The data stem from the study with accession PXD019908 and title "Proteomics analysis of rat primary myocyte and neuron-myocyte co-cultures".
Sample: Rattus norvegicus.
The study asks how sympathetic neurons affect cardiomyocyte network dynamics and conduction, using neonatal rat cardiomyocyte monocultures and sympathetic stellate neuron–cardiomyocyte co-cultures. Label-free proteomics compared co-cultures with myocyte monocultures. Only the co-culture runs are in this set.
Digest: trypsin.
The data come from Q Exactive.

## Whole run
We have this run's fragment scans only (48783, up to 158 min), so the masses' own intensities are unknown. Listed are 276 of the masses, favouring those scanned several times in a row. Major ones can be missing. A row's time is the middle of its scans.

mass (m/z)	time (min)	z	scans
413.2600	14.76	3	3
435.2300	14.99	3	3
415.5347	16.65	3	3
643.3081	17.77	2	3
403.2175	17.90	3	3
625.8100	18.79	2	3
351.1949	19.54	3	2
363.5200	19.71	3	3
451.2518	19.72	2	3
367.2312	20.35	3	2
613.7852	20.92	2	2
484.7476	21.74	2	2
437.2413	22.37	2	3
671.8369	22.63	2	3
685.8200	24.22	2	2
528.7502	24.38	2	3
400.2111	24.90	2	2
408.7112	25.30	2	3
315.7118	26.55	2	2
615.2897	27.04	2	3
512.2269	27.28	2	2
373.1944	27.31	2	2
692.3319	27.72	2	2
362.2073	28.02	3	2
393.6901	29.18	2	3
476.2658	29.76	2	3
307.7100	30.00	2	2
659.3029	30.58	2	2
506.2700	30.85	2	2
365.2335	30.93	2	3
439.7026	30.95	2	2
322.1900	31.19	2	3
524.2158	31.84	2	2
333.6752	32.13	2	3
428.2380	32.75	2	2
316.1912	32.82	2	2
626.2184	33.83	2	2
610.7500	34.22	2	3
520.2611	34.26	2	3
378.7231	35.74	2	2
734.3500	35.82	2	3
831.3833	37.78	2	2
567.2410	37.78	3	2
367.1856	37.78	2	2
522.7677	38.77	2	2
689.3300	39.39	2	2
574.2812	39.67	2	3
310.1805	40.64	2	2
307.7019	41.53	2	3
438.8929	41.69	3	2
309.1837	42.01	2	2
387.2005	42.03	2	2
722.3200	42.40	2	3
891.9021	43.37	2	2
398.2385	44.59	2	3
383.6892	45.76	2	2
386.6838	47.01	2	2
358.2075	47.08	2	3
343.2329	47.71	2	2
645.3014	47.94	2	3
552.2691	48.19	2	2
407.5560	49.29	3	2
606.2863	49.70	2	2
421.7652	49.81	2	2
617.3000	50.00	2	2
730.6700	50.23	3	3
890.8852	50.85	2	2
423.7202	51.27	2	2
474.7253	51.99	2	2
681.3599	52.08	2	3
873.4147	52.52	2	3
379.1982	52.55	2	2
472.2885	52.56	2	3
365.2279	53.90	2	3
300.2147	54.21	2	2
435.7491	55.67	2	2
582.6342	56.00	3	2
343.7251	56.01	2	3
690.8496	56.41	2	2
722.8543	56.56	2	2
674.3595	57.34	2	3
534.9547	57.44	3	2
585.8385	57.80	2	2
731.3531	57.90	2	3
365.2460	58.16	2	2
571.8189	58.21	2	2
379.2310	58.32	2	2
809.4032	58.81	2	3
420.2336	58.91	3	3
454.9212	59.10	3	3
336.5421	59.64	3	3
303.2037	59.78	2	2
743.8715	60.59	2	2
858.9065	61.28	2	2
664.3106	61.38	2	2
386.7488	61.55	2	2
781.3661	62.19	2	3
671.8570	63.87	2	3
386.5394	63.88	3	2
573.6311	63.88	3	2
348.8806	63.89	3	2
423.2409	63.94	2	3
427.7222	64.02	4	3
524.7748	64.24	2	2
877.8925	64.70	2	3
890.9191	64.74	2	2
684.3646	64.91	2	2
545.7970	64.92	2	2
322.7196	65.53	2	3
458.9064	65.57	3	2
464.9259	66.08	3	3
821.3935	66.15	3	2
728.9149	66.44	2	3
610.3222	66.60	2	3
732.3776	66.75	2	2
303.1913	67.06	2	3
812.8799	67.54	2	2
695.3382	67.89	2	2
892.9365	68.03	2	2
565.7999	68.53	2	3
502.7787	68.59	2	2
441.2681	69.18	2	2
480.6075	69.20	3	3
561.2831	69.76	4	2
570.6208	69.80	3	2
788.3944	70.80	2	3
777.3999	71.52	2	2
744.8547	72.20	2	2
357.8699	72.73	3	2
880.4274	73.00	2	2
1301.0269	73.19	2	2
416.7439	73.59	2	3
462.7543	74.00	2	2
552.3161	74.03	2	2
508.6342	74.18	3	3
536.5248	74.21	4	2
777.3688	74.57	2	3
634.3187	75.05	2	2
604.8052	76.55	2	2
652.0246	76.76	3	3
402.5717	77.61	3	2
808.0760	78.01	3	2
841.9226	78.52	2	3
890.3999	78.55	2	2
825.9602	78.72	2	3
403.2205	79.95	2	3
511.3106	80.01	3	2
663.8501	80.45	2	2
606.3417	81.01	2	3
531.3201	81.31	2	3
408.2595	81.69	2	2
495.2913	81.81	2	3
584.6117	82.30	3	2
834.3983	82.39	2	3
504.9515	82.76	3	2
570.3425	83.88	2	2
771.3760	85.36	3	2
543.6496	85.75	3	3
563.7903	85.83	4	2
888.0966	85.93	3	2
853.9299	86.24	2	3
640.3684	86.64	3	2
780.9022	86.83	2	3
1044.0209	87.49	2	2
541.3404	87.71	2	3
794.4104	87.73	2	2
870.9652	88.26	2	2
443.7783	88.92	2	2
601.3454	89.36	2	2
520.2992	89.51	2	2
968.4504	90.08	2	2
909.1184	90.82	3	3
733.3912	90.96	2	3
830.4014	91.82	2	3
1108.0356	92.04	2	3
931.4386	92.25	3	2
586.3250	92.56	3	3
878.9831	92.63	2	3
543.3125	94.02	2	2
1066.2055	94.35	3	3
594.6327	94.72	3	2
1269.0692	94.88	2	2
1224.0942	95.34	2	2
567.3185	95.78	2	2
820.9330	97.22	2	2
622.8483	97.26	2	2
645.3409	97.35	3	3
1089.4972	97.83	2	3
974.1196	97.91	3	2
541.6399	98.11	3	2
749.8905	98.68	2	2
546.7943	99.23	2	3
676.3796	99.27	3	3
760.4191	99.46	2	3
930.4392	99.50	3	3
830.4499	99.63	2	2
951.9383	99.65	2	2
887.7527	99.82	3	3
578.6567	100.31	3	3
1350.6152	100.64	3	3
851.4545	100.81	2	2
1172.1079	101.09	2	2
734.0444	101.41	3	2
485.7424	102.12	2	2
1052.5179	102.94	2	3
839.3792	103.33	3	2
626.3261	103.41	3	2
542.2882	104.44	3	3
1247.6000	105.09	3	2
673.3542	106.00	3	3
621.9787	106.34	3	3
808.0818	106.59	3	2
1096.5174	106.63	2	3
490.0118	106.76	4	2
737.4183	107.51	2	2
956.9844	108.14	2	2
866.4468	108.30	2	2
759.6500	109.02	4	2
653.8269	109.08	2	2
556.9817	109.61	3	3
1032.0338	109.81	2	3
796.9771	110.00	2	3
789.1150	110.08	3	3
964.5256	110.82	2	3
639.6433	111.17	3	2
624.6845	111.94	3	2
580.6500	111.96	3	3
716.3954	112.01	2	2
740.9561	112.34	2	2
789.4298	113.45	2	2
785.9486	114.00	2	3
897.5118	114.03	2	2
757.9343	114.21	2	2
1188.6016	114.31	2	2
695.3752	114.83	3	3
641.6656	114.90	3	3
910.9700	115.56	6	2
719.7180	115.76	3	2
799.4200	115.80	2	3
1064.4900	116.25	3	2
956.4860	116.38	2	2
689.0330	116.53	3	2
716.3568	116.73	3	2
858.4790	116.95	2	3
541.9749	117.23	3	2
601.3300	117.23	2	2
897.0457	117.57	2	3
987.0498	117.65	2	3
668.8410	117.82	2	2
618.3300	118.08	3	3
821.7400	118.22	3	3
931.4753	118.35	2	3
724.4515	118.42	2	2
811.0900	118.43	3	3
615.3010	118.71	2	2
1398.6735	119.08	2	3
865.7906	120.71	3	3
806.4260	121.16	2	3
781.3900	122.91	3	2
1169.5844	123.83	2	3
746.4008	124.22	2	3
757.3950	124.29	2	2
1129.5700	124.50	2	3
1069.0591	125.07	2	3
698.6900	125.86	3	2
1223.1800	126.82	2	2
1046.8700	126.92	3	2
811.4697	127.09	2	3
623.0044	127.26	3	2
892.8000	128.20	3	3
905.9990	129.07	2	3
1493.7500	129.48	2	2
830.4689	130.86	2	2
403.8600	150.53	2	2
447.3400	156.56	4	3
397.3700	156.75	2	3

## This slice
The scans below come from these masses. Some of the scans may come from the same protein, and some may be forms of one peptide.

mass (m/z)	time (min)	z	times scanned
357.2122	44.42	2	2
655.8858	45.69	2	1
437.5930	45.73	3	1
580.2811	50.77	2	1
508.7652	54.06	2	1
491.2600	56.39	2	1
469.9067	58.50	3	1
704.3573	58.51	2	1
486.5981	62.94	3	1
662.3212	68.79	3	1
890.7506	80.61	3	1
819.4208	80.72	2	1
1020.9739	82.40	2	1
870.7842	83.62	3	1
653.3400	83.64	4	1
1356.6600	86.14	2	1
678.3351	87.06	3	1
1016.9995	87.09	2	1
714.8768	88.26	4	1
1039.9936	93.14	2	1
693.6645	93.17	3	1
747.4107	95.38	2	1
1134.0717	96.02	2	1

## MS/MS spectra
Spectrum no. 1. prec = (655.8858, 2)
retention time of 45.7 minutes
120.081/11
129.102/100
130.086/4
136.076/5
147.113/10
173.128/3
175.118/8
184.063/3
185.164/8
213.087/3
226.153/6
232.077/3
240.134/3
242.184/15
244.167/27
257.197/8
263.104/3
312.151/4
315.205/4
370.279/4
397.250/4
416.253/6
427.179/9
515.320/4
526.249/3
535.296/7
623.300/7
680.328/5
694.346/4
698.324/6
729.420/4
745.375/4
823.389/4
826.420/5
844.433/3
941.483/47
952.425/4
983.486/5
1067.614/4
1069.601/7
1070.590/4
Peak labels:
mz,ion
147.113,y1
244.167,y2
315.205,y3
416.253,y4
515.320,y5
729.420,y7
844.433,y8
941.483,y9
1069.601,y10
535.296,y10^2+
242.184,b2
370.279,b3
1067.614,b10
129.102,y1-H2O
130.086,y1-NH3
826.420,y8-H2O
213.087,internal-PD
257.197,internal-KK
526.249,internal-PDVDV
Peptide call: LKKPDVDVTAPK, firm
From: AHNAK nucleoprotein (Ahnak, A0ABK0LFP9)

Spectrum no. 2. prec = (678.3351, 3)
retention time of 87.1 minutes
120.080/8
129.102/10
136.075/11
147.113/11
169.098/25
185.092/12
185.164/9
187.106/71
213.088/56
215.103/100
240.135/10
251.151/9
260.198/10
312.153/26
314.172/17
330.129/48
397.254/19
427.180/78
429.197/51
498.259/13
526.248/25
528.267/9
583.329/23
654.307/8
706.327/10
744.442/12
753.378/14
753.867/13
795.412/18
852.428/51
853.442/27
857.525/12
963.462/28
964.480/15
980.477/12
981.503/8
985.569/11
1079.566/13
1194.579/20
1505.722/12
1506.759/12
Peak labels:
mz,ion
147.113,y1
260.198,y2
397.254,y3
583.329,y4
795.412,y6
852.428,y7
980.477,y8
1079.566,y9
1194.579,y10
1505.722,y13
753.378,y13^2+
215.103,b2
314.172,b3
429.197,b4
528.267,b5
129.102,y1-H2O
963.462,y8-NH3
187.106,a2
185.092,internal-PD-CO
213.088,internal-PD
251.151,internal-HL
312.153,internal-DVP
330.129,internal-DVD
427.180,internal-DVPD
526.248,internal-PDVDV
654.307,internal-PDVDVQ
Peptide call: VDVDVPDVDVQGPDWHLK, firm
From: AHNAK nucleoprotein (Ahnak, A0ABK0LFP9)

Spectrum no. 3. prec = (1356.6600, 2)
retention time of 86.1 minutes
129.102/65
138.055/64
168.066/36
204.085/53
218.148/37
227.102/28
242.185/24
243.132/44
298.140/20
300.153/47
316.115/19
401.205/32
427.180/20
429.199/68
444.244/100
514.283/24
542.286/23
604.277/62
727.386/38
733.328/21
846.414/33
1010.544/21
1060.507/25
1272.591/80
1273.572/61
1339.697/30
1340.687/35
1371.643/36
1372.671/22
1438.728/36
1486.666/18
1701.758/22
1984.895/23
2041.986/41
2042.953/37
Peak labels:
mz,ion
218.148,y2
444.244,y4
604.277,y5
733.328,y6
846.414,y7
1060.507,y9
1272.591,y11
1371.643,y12
1486.666,y13
243.132,b2
300.153,b3
429.199,b4
542.286,b5
727.386,b7
1010.544,b10
1339.697,b13
1438.728,b14
129.102,y1-H2O
401.205,a4
514.283,a5
227.102,internal-PE
242.185,internal-LK
298.140,internal-PEA
316.115,internal-EGE
427.180,internal-DVPD
Peptide call: LEGELKGPSVDVDVPDVDLEC[+57.0215]PEAK with an M+2 precursor, firm
From: AHNAK nucleoprotein (Ahnak, A0ABK0LFP9)

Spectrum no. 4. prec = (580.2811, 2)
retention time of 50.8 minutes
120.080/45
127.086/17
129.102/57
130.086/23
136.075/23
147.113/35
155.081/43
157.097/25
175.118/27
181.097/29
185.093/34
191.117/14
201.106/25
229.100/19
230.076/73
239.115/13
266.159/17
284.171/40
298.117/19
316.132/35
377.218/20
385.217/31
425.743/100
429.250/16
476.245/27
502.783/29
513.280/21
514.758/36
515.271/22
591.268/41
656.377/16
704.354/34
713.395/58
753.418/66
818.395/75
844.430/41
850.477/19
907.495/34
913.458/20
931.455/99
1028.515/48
Peak labels:
mz,ion
147.113,y1
284.171,y2
385.217,y3
513.280,y4
713.395,y6
844.430,y7
931.455,y8
1028.515,y9
514.758,y9^2+
229.100,b2
316.132,b3
129.102,y1-H2O
130.086,y1-NH3
266.159,y2-H2O
913.458,y8-H2O
298.117,b3-H2O
201.106,a2
Peptide call: MPSMSIQTHK, firm
From: AHNAK nucleoprotein (Ahnak, A0ABK0LFP9)
Further peaks fit a co-eluting peptide: DNINIDEATR [z=2] - y1 175.118, b2 230.076, y4 476.245, y5 591.268, y6 704.354, y7 818.395

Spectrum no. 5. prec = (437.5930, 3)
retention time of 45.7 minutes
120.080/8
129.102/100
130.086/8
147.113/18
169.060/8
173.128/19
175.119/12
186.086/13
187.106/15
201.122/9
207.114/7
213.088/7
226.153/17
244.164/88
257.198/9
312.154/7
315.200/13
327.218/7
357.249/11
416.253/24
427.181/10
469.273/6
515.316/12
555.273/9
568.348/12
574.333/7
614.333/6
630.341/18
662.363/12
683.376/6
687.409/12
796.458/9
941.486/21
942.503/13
Same neutral mass as scan 1, at another charge and at about the same time. The peaks in common include scan 1's y1, y2, y3, y4, y5 and y9.
Peak labels:
mz,ion
147.113,y1
244.164,y2
315.200,y3
416.253,y4
515.316,y5
630.341,y6
941.486,y9
796.458,b7
129.102,y1-H2O
130.086,y1-NH3
226.153,y2-H2O
312.154,internal-PDV
427.181,internal-PDVD
469.273,internal-KKPD
Peptide call: LKKPDVDVTAPK, firm
From: AHNAK nucleoprotein (Ahnak, A0ABK0LFP9)

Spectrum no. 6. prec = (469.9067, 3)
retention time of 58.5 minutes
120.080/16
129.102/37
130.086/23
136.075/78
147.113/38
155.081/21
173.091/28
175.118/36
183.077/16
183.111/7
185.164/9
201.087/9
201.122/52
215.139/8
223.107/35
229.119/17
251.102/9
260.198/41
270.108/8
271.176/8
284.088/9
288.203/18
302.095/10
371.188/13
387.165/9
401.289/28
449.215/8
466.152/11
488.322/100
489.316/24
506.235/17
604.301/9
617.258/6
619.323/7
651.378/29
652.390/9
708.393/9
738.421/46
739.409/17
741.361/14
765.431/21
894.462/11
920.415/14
Peak labels:
mz,ion
147.113,y1
260.198,y2
708.393,y6
765.431,y7
894.462,y8
229.119,b2
129.102,y1-H2O
130.086,y1-NH3
201.122,a2
449.215,internal-PHVD
Peptide call: VEGDLEGPHVDIK, firm
From: AHNAK nucleoprotein (Ahnak, A0ABK0LFP9)

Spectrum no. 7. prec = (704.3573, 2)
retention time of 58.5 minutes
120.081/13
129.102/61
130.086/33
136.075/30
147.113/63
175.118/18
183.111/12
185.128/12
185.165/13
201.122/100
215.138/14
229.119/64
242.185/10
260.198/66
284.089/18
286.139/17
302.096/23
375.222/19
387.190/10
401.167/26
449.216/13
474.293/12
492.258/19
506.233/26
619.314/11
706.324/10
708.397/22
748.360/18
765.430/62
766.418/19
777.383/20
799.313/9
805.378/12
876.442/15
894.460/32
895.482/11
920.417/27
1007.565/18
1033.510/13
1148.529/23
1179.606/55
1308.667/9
The same neutral mass as scan 6, at another charge and at about the same time. Recurring here: that scan's b2, y1, y2, y6, y7 and y8.
Peak labels:
mz,ion
147.113,y1
260.198,y2
375.222,y3
474.293,y4
708.397,y6
765.430,y7
894.460,y8
1007.565,y9
1179.606,y11
1308.667,y12
229.119,b2
286.139,b3
401.167,b4
1033.510,b10
1148.529,b11
129.102,y1-H2O
130.086,y1-NH3
242.185,y2-H2O
876.442,y8-H2O
201.122,a2
449.216,internal-PHVD
Peptide call: VEGDLEGPHVDIK, firm
From: AHNAK nucleoprotein (Ahnak, A0ABK0LFP9)

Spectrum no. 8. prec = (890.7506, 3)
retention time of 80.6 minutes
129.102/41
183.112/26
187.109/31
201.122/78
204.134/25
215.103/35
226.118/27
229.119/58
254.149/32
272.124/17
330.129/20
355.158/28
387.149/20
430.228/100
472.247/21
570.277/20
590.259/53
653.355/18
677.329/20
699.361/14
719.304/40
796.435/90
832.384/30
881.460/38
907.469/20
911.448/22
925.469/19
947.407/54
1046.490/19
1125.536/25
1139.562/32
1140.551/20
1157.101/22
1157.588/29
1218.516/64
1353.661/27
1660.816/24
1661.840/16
Peak labels:
mz,ion
204.134,y2
430.228,y4
590.259,y5
719.304,y6
832.384,y7
947.407,y8
1046.490,y9
1218.516,y11
229.119,b2
699.361,b7
796.435,b8
925.469,b9
1139.562,b11
570.277,b11^2+
1353.661,b13
677.329,b13^2+
129.102,y1-H2O
187.109,y2-NH3
907.469,b9-H2O
201.122,a2
215.103,internal-VD
272.124,internal-DVG
330.129,internal-DVD
387.149,internal-DVGD
Peptide call: VEGDLKGPEVDVDVGDVDIEC[+57.0215]PEGK, firm
From: AHNAK nucleoprotein (Ahnak, A0ABK0LFP9)

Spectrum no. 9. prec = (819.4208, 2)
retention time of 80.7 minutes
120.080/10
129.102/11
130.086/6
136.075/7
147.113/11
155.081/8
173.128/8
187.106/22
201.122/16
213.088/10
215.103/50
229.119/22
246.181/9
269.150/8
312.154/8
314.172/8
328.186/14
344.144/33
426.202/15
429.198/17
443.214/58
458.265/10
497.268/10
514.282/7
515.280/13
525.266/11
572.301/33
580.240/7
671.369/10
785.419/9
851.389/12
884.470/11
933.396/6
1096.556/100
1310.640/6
Peak labels:
mz,ion
147.113,y1
246.181,y2
458.265,y4
515.280,y5
572.301,y6
671.369,y7
785.419,y8
884.470,y9
1096.556,y11
1310.640,y13
215.103,b2
328.186,b3
443.214,b4
129.102,y1-H2O
130.086,y1-NH3
497.268,y5-H2O
187.106,a2
155.081,internal-GP
201.122,internal-DI-CO
213.088,internal-PD
229.119,internal-DI
312.154,internal-DVP
344.144,internal-DID
525.266,internal-PDVNV
Peptide call: VDIDVPDVNVGGPDVK, firm
From: AHNAK nucleoprotein (Ahnak, A0ABK0LFP9)

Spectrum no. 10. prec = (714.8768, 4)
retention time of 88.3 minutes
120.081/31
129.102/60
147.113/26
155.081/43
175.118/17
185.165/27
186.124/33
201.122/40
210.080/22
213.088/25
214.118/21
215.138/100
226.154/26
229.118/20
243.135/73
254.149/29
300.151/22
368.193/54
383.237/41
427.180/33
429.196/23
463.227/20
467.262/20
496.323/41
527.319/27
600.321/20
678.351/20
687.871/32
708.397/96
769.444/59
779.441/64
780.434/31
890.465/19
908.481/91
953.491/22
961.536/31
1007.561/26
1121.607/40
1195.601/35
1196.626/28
Peak labels:
mz,ion
147.113,y1
383.237,y3
496.323,y4
708.397,y6
779.441,y7
908.481,y8
1007.561,y9
1121.607,y10
687.871,y13^2+
243.135,b2
300.151,b3
429.196,b4
769.444,b7
1195.601,b11
129.102,y1-H2O
890.465,y8-H2O
215.138,a2
155.081,internal-PG
186.124,internal-VN-CO
201.122,internal-IS
213.088,internal-PD
214.118,internal-VN
229.118,internal-DI
254.149,internal-PGV
368.193,internal-PGVN
427.180,internal-PDVD
463.227,internal-PDIH
467.262,internal-PGVNV
Peptide call: LEGEIKVPDVDISSPGVNVEAPDIHVK, firm
From: AHNAK nucleoprotein (Ahnak, A0ABK0LFP9)

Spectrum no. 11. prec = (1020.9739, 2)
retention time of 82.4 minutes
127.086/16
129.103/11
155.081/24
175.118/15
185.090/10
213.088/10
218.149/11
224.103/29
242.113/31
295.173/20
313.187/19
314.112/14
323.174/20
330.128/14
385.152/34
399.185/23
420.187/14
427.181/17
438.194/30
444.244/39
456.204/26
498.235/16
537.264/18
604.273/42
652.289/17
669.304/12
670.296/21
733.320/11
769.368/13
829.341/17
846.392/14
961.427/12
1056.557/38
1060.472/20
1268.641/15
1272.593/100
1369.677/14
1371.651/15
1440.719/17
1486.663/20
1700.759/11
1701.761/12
Peak labels:
mz,ion
218.149,y2
444.244,y4
604.273,y5
733.320,y6
846.392,y7
961.427,y8
1371.651,y12
1486.663,y13
1700.759,y15
155.081,b2
242.113,b3
456.204,b5
670.296,b7
769.368,b8
129.103,y1-H2O
224.103,b3-H2O
323.174,b4-H2O
438.194,b5-H2O
537.264,b6-H2O
652.289,b7-H2O
127.086,a2
185.090,internal-PS
213.088,internal-PD
330.128,internal-DVD
399.185,internal-PSVD
427.181,internal-DVPD
669.304,internal-PDVDLE
1701.761,y15 13C
Peptide call: GPSVDVDVPDVDLEC[+57.0215]PEAK, firm
From: AHNAK nucleoprotein (Ahnak, A0ABK0LFP9)

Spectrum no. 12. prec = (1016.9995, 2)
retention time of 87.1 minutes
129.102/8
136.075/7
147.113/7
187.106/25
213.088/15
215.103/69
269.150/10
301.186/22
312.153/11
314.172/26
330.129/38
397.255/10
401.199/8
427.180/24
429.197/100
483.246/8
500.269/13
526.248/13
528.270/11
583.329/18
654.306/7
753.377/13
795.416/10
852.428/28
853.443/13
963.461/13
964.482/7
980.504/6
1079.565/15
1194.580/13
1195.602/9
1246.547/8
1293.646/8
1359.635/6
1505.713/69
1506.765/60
The same neutral mass as scan 2, in a different charge state and at about the same time. Shared peaks include that scan's y3, y4, y6, y7, y9, y10, y13 and y13^2+.
Peak labels:
mz,ion
147.113,y1
397.255,y3
583.329,y4
795.416,y6
852.428,y7
980.504,y8
1079.565,y9
1194.580,y10
1293.646,y11
1505.713,y13
753.377,y13^2+
215.103,b2
314.172,b3
429.197,b4
528.270,b5
129.102,y1-H2O
963.461,y8-NH3
187.106,a2
500.269,a5
213.088,internal-PD
312.153,internal-DVP
330.129,internal-DVD
427.180,internal-DVPD
526.248,internal-PDVDV
654.306,internal-PDVDVQ
Peptide call: VDVDVPDVDVQGPDWHLK, firm
From: AHNAK nucleoprotein (Ahnak, A0ABK0LFP9)

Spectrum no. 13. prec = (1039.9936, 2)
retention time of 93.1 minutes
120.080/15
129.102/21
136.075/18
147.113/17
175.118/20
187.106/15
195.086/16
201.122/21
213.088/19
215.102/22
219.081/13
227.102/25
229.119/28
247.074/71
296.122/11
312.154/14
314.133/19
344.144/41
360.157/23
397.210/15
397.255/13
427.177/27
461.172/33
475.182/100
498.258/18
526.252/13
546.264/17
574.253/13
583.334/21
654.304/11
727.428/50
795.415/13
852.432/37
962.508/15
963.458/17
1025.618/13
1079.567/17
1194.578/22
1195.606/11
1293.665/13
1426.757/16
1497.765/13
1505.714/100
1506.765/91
Peak labels:
mz,ion
147.113,y1
397.255,y3
583.334,y4
795.415,y6
852.432,y7
1079.567,y9
1194.578,y10
1293.665,y11
1505.714,y13
247.074,b2
360.157,b3
475.182,b4
574.253,b5
129.102,y1-H2O
963.458,y8-NH3
219.081,a2
187.106,internal-DV-CO
201.122,internal-DI-CO
213.088,internal-PD
215.102,internal-DV
229.119,internal-DI
312.154,internal-DVP
344.144,internal-DID
526.252,internal-PDVDV
654.304,internal-PDVDVQ
Peptide call: MDIDVPDVDVQGPDWHLK, firm
From: AHNAK nucleoprotein (Ahnak, A0ABK0LFP9)

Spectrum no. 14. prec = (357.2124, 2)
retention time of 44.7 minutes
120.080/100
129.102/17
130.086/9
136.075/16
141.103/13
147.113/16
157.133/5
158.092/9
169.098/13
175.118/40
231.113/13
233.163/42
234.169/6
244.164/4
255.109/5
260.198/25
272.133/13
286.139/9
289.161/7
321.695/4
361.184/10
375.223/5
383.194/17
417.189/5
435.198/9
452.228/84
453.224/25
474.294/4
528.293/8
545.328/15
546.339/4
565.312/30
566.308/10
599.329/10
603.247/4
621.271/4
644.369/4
Peak labels:
mz,ion
147.113,y1
260.198,y2
375.223,y3
474.294,y4
545.328,y5
321.695,y6^2+
169.098,b2
129.102,y1-H2O
130.086,y1-NH3
141.103,a2
Peptide call: APAVDLK, firm
From: AHNAK nucleoprotein (Ahnak, A0ABK0LFP9)

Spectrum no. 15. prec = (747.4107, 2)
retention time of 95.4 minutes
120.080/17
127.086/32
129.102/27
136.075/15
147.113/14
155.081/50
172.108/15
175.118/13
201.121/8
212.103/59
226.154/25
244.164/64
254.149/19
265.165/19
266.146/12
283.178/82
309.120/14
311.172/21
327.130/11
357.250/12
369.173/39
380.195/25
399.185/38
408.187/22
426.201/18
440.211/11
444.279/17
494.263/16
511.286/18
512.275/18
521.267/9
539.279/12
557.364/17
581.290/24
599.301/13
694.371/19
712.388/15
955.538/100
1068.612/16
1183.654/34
Peak labels:
mz,ion
147.113,y1
244.164,y2
357.250,y3
444.279,y4
557.364,y5
955.538,y9
1068.612,y10
1183.654,y11
155.081,b2
212.103,b3
311.172,b4
426.201,b5
539.279,b6
129.102,y1-H2O
226.154,y2-H2O
408.187,b5-H2O
521.267,b6-H2O
127.086,a2
283.178,a4
511.286,a6
201.121,internal-LS
254.149,internal-PGV
369.173,internal-PGVD
399.185,internal-PSVD
599.301,internal-PSVDLS
Peptide call: GPGVDLPSVDLSLPK, firm
From: AHNAK nucleoprotein (Ahnak, A0ABK0LFP9)

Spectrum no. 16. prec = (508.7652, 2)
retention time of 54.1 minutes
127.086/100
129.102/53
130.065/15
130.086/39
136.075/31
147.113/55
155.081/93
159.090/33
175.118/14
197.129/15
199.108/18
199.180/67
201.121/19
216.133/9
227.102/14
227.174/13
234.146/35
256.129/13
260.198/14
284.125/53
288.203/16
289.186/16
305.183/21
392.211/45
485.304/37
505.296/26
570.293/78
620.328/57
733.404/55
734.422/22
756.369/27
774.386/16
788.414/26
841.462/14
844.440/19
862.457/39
Peak labels:
mz,ion
147.113,y1
234.146,y2
305.183,y3
392.211,y4
505.296,y5
620.328,y6
733.404,y7
862.457,y8
155.081,b2
284.125,b3
129.102,y1-H2O
130.086,y1-NH3
216.133,y2-H2O
844.440,y8-H2O
127.086,a2
256.129,a3
199.108,internal-PE-CO
227.102,internal-PE
Peptide call: GPELDISASK, firm
From: AHNAK nucleoprotein (Ahnak, A0ABK0LFP9)

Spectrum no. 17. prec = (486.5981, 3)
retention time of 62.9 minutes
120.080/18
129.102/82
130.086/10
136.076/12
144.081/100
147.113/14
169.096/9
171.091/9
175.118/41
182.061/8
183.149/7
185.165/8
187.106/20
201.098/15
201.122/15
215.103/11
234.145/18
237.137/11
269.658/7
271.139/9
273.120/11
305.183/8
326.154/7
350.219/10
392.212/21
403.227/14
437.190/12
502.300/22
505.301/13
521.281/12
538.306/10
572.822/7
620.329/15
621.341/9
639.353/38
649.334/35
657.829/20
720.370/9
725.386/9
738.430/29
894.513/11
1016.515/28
Relative to scan 16, the neutral mass is about 441.26 Da heavier. Shared peaks include that scan's y1, y2, y3, y4, y5 and y6. Moved by the same mass: that scan's b3 to 725.386 (b7 here).
Peak labels:
mz,ion
147.113,y1
234.145,y2
305.183,y3
392.212,y4
505.301,y5
620.329,y6
1016.515,y10
572.822,y11^2+
215.103,b2
725.386,b7
129.102,y1-H2O
130.086,y1-NH3
187.106,a2
Peptide call: VDVKGPELDISASK, firm
From: AHNAK nucleoprotein (Ahnak, A0ABK0LFP9)

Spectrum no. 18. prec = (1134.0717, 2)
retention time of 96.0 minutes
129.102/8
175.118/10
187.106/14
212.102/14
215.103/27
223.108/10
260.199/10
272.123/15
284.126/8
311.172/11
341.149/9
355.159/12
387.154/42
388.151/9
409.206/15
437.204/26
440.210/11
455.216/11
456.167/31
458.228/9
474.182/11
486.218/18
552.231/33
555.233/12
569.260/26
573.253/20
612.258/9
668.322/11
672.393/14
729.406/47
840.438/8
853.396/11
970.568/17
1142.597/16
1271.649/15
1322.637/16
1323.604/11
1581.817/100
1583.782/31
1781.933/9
Peak labels:
mz,ion
260.199,y2
672.393,y6
729.406,y7
970.568,y9
1142.597,y11
1271.649,y12
1581.817,y15
1781.933,y17
272.123,b3
387.154,b4
486.218,b5
573.253,b6
129.102,y1-H2O
840.438,y8-NH3
555.233,b6-H2O
668.322,b7-H2O
458.228,a5
187.106,internal-VS
212.102,internal-PN
215.103,internal-DV
311.172,internal-PNV
Peptide call: GDVDVSIPNVEGDLQGPSLDIK, firm
From: AHNAK nucleoprotein (Ahnak, A0ABK0LFP9)

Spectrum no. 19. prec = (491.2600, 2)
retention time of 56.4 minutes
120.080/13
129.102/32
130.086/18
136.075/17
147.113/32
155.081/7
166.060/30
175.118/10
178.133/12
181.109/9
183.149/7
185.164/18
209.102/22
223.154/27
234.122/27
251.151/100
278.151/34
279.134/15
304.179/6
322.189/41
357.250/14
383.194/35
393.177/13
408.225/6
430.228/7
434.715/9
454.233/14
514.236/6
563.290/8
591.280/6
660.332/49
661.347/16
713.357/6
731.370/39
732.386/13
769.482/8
Peak labels:
mz,ion
147.113,y1
278.151,y2
393.177,y3
563.290,y5
660.332,y6
731.370,y7
434.715,y8^2+
251.151,b2
322.189,b3
129.102,y1-H2O
130.086,y1-NH3
713.357,y7-H2O
304.179,b3-H2O
223.154,a2
155.081,internal-PG
181.109,internal-HA-CO
209.102,internal-HA
Peptide call: LHAPGLDMK, firm
From: AHNAK nucleoprotein (Ahnak, A0ABK0LFP9)

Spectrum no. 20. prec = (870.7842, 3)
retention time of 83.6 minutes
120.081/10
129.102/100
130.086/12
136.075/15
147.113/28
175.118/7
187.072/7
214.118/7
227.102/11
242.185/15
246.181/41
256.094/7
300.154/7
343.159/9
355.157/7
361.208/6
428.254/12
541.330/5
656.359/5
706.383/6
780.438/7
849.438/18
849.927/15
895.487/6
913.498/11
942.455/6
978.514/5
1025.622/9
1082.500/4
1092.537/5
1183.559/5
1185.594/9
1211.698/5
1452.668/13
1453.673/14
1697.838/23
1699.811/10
Peak labels:
mz,ion
147.113,y1
246.181,y2
361.208,y3
1025.622,y9
1211.698,y11
1697.838,y15
849.438,y15^2+
242.185,b2
428.254,b4
541.330,b5
656.359,b6
913.498,b9
849.927,b16^2+
129.102,y1-H2O
130.086,y1-NH3
895.487,b9-H2O
1453.673,b14-NH3
187.072,internal-GE
227.102,internal-PE
300.154,internal-GEI
Peptide call: LKGEIDASVPEMEADLRGPQIDVK, good
From: AHNAK nucleoprotein (Ahnak, A0ABK0LFP9)

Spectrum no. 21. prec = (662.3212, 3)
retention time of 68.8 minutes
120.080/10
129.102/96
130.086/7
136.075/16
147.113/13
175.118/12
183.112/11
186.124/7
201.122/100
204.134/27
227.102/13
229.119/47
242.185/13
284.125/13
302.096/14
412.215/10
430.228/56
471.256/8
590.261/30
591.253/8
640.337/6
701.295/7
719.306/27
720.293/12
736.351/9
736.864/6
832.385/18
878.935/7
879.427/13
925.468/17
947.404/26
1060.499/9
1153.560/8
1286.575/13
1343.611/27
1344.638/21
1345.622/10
Peak labels:
mz,ion
147.113,y1
204.134,y2
430.228,y4
590.261,y5
719.306,y6
832.385,y7
947.404,y8
1060.499,y9
1286.575,y11
1343.611,y12
736.351,y13^2+
878.935,y16^2+
229.119,b2
925.468,b9
1153.560,b11
129.102,y1-H2O
130.086,y1-NH3
186.124,y2-H2O
412.215,y4-H2O
701.295,y6-H2O
201.122,a2
227.102,internal-PE
242.185,internal-LK
284.125,internal-GPE
302.096,internal-EGD
Peptide call: VEGDLKGPEIDIEC[+57.0215]PEGK, firm
From: AHNAK nucleoprotein (Ahnak, A0ABK0LFP9)

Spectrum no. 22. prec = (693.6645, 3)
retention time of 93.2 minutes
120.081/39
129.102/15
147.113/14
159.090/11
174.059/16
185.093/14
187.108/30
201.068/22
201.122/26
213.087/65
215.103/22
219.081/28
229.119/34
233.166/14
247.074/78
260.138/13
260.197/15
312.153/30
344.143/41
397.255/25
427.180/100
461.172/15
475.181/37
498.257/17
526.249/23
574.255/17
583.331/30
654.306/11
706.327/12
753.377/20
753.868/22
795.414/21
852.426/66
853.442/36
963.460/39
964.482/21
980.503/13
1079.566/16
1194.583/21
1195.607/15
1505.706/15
The same neutral mass as scan 13, at another charge and at about the same time. The peaks in common include scan 13's b5, y1, y3, y4, y6, y7, y9 and y10.
Peak labels:
mz,ion
147.113,y1
260.197,y2
397.255,y3
583.331,y4
795.414,y6
852.426,y7
980.503,y8
1079.566,y9
1194.583,y10
753.377,y13^2+
247.074,b2
475.181,b4
574.255,b5
129.102,y1-H2O
963.460,y8-NH3
219.081,a2
185.093,internal-PD-CO
187.108,internal-DV-CO
201.122,internal-DI-CO
213.087,internal-PD
215.103,internal-DV
229.119,internal-DI
312.153,internal-DVP
344.143,internal-DID
427.180,internal-DVPD
526.249,internal-PDVDV
654.306,internal-PDVDVQ
159.090,Imm-W
Peptide call: MDIDVPDVDVQGPDWHLK, firm
From: AHNAK nucleoprotein (Ahnak, A0ABK0LFP9)

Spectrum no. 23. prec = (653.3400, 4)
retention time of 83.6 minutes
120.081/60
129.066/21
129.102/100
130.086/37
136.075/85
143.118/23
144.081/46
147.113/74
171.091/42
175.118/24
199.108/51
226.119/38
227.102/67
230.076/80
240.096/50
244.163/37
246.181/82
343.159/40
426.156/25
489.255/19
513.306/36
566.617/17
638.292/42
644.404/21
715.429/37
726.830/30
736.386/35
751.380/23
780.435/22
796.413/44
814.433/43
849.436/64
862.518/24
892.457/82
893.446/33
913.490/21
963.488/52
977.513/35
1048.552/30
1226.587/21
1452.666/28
Same neutral mass as scan 20, in a different charge state and at about the same time. Recurring here: scan 20's b9, y1, y2 and y15^2+.
Peak labels:
mz,ion
147.113,y1
246.181,y2
513.306,y9^2+
736.386,y13^2+
849.436,y15^2+
566.617,y15^3+
814.433,b8
913.490,b9
129.102,y1-H2O
130.086,y1-NH3
796.413,b8-H2O
Peptide call: LKGEIDASVPEMEADLRGPQIDVK, good
From: AHNAK nucleoprotein (Ahnak, A0ABK0LFP9)

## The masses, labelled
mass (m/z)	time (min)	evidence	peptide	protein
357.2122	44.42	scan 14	APAVDLK	Ahnak
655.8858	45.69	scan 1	LKKPDVDVTAPK	Ahnak
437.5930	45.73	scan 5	LKKPDVDVTAPK	Ahnak
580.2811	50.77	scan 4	MPSMSIQTHK	Ahnak
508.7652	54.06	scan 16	GPELDISASK	Ahnak
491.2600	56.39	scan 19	LHAPGLDMK	Ahnak
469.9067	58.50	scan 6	VEGDLEGPHVDIK	Ahnak
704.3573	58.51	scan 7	VEGDLEGPHVDIK	Ahnak
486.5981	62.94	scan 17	VDVKGPELDISASK	Ahnak
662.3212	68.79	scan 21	VEGDLKGPEIDIEC[+57.0215]PEGK	Ahnak
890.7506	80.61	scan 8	VEGDLKGPEVDVDVGDVDIEC[+57.0215]PEGK	Ahnak
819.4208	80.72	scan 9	VDIDVPDVNVGGPDVK	Ahnak
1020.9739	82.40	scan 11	GPSVDVDVPDVDLEC[+57.0215]PEAK	Ahnak
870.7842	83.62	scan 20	LKGEIDASVPEMEADLRGPQIDVK	Ahnak
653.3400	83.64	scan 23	LKGEIDASVPEMEADLRGPQIDVK	Ahnak
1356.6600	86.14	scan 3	LEGELKGPSVDVDVPDVDLEC[+57.0215]PEAK with an M+2 precursor	Ahnak
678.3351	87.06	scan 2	VDVDVPDVDVQGPDWHLK	Ahnak
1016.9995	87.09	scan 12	VDVDVPDVDVQGPDWHLK	Ahnak
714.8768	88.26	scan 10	LEGEIKVPDVDISSPGVNVEAPDIHVK	Ahnak
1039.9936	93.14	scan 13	MDIDVPDVDVQGPDWHLK	Ahnak
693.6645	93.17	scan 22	MDIDVPDVDVQGPDWHLK	Ahnak
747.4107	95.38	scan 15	GPGVDLPSVDLSLPK	Ahnak
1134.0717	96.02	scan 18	GDVDVSIPNVEGDLQGPSLDIK	Ahnak

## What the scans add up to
- Scans 1, 2, 3, 4, 5, 6, 7, 8, 9, 10, 11, 12, 13, 14, 15, 16, 17, 18, 19, 20, 21, 22 and 23: 18 peptides of AHNAK nucleoprotein (Ahnak, A0ABK0LFP9). These scans cover residues 1633-1639, 1718-1727, 1753-1777, 1937-1960, 2022-2046, 2439-2456, 2670-2691, 2762-2775, 2808-2819, 3019-3036, 3131-3143, 4091-4106, 4212-4229, 4915-4941, 5084-5098 and 5126-5134 of its 5678 residues.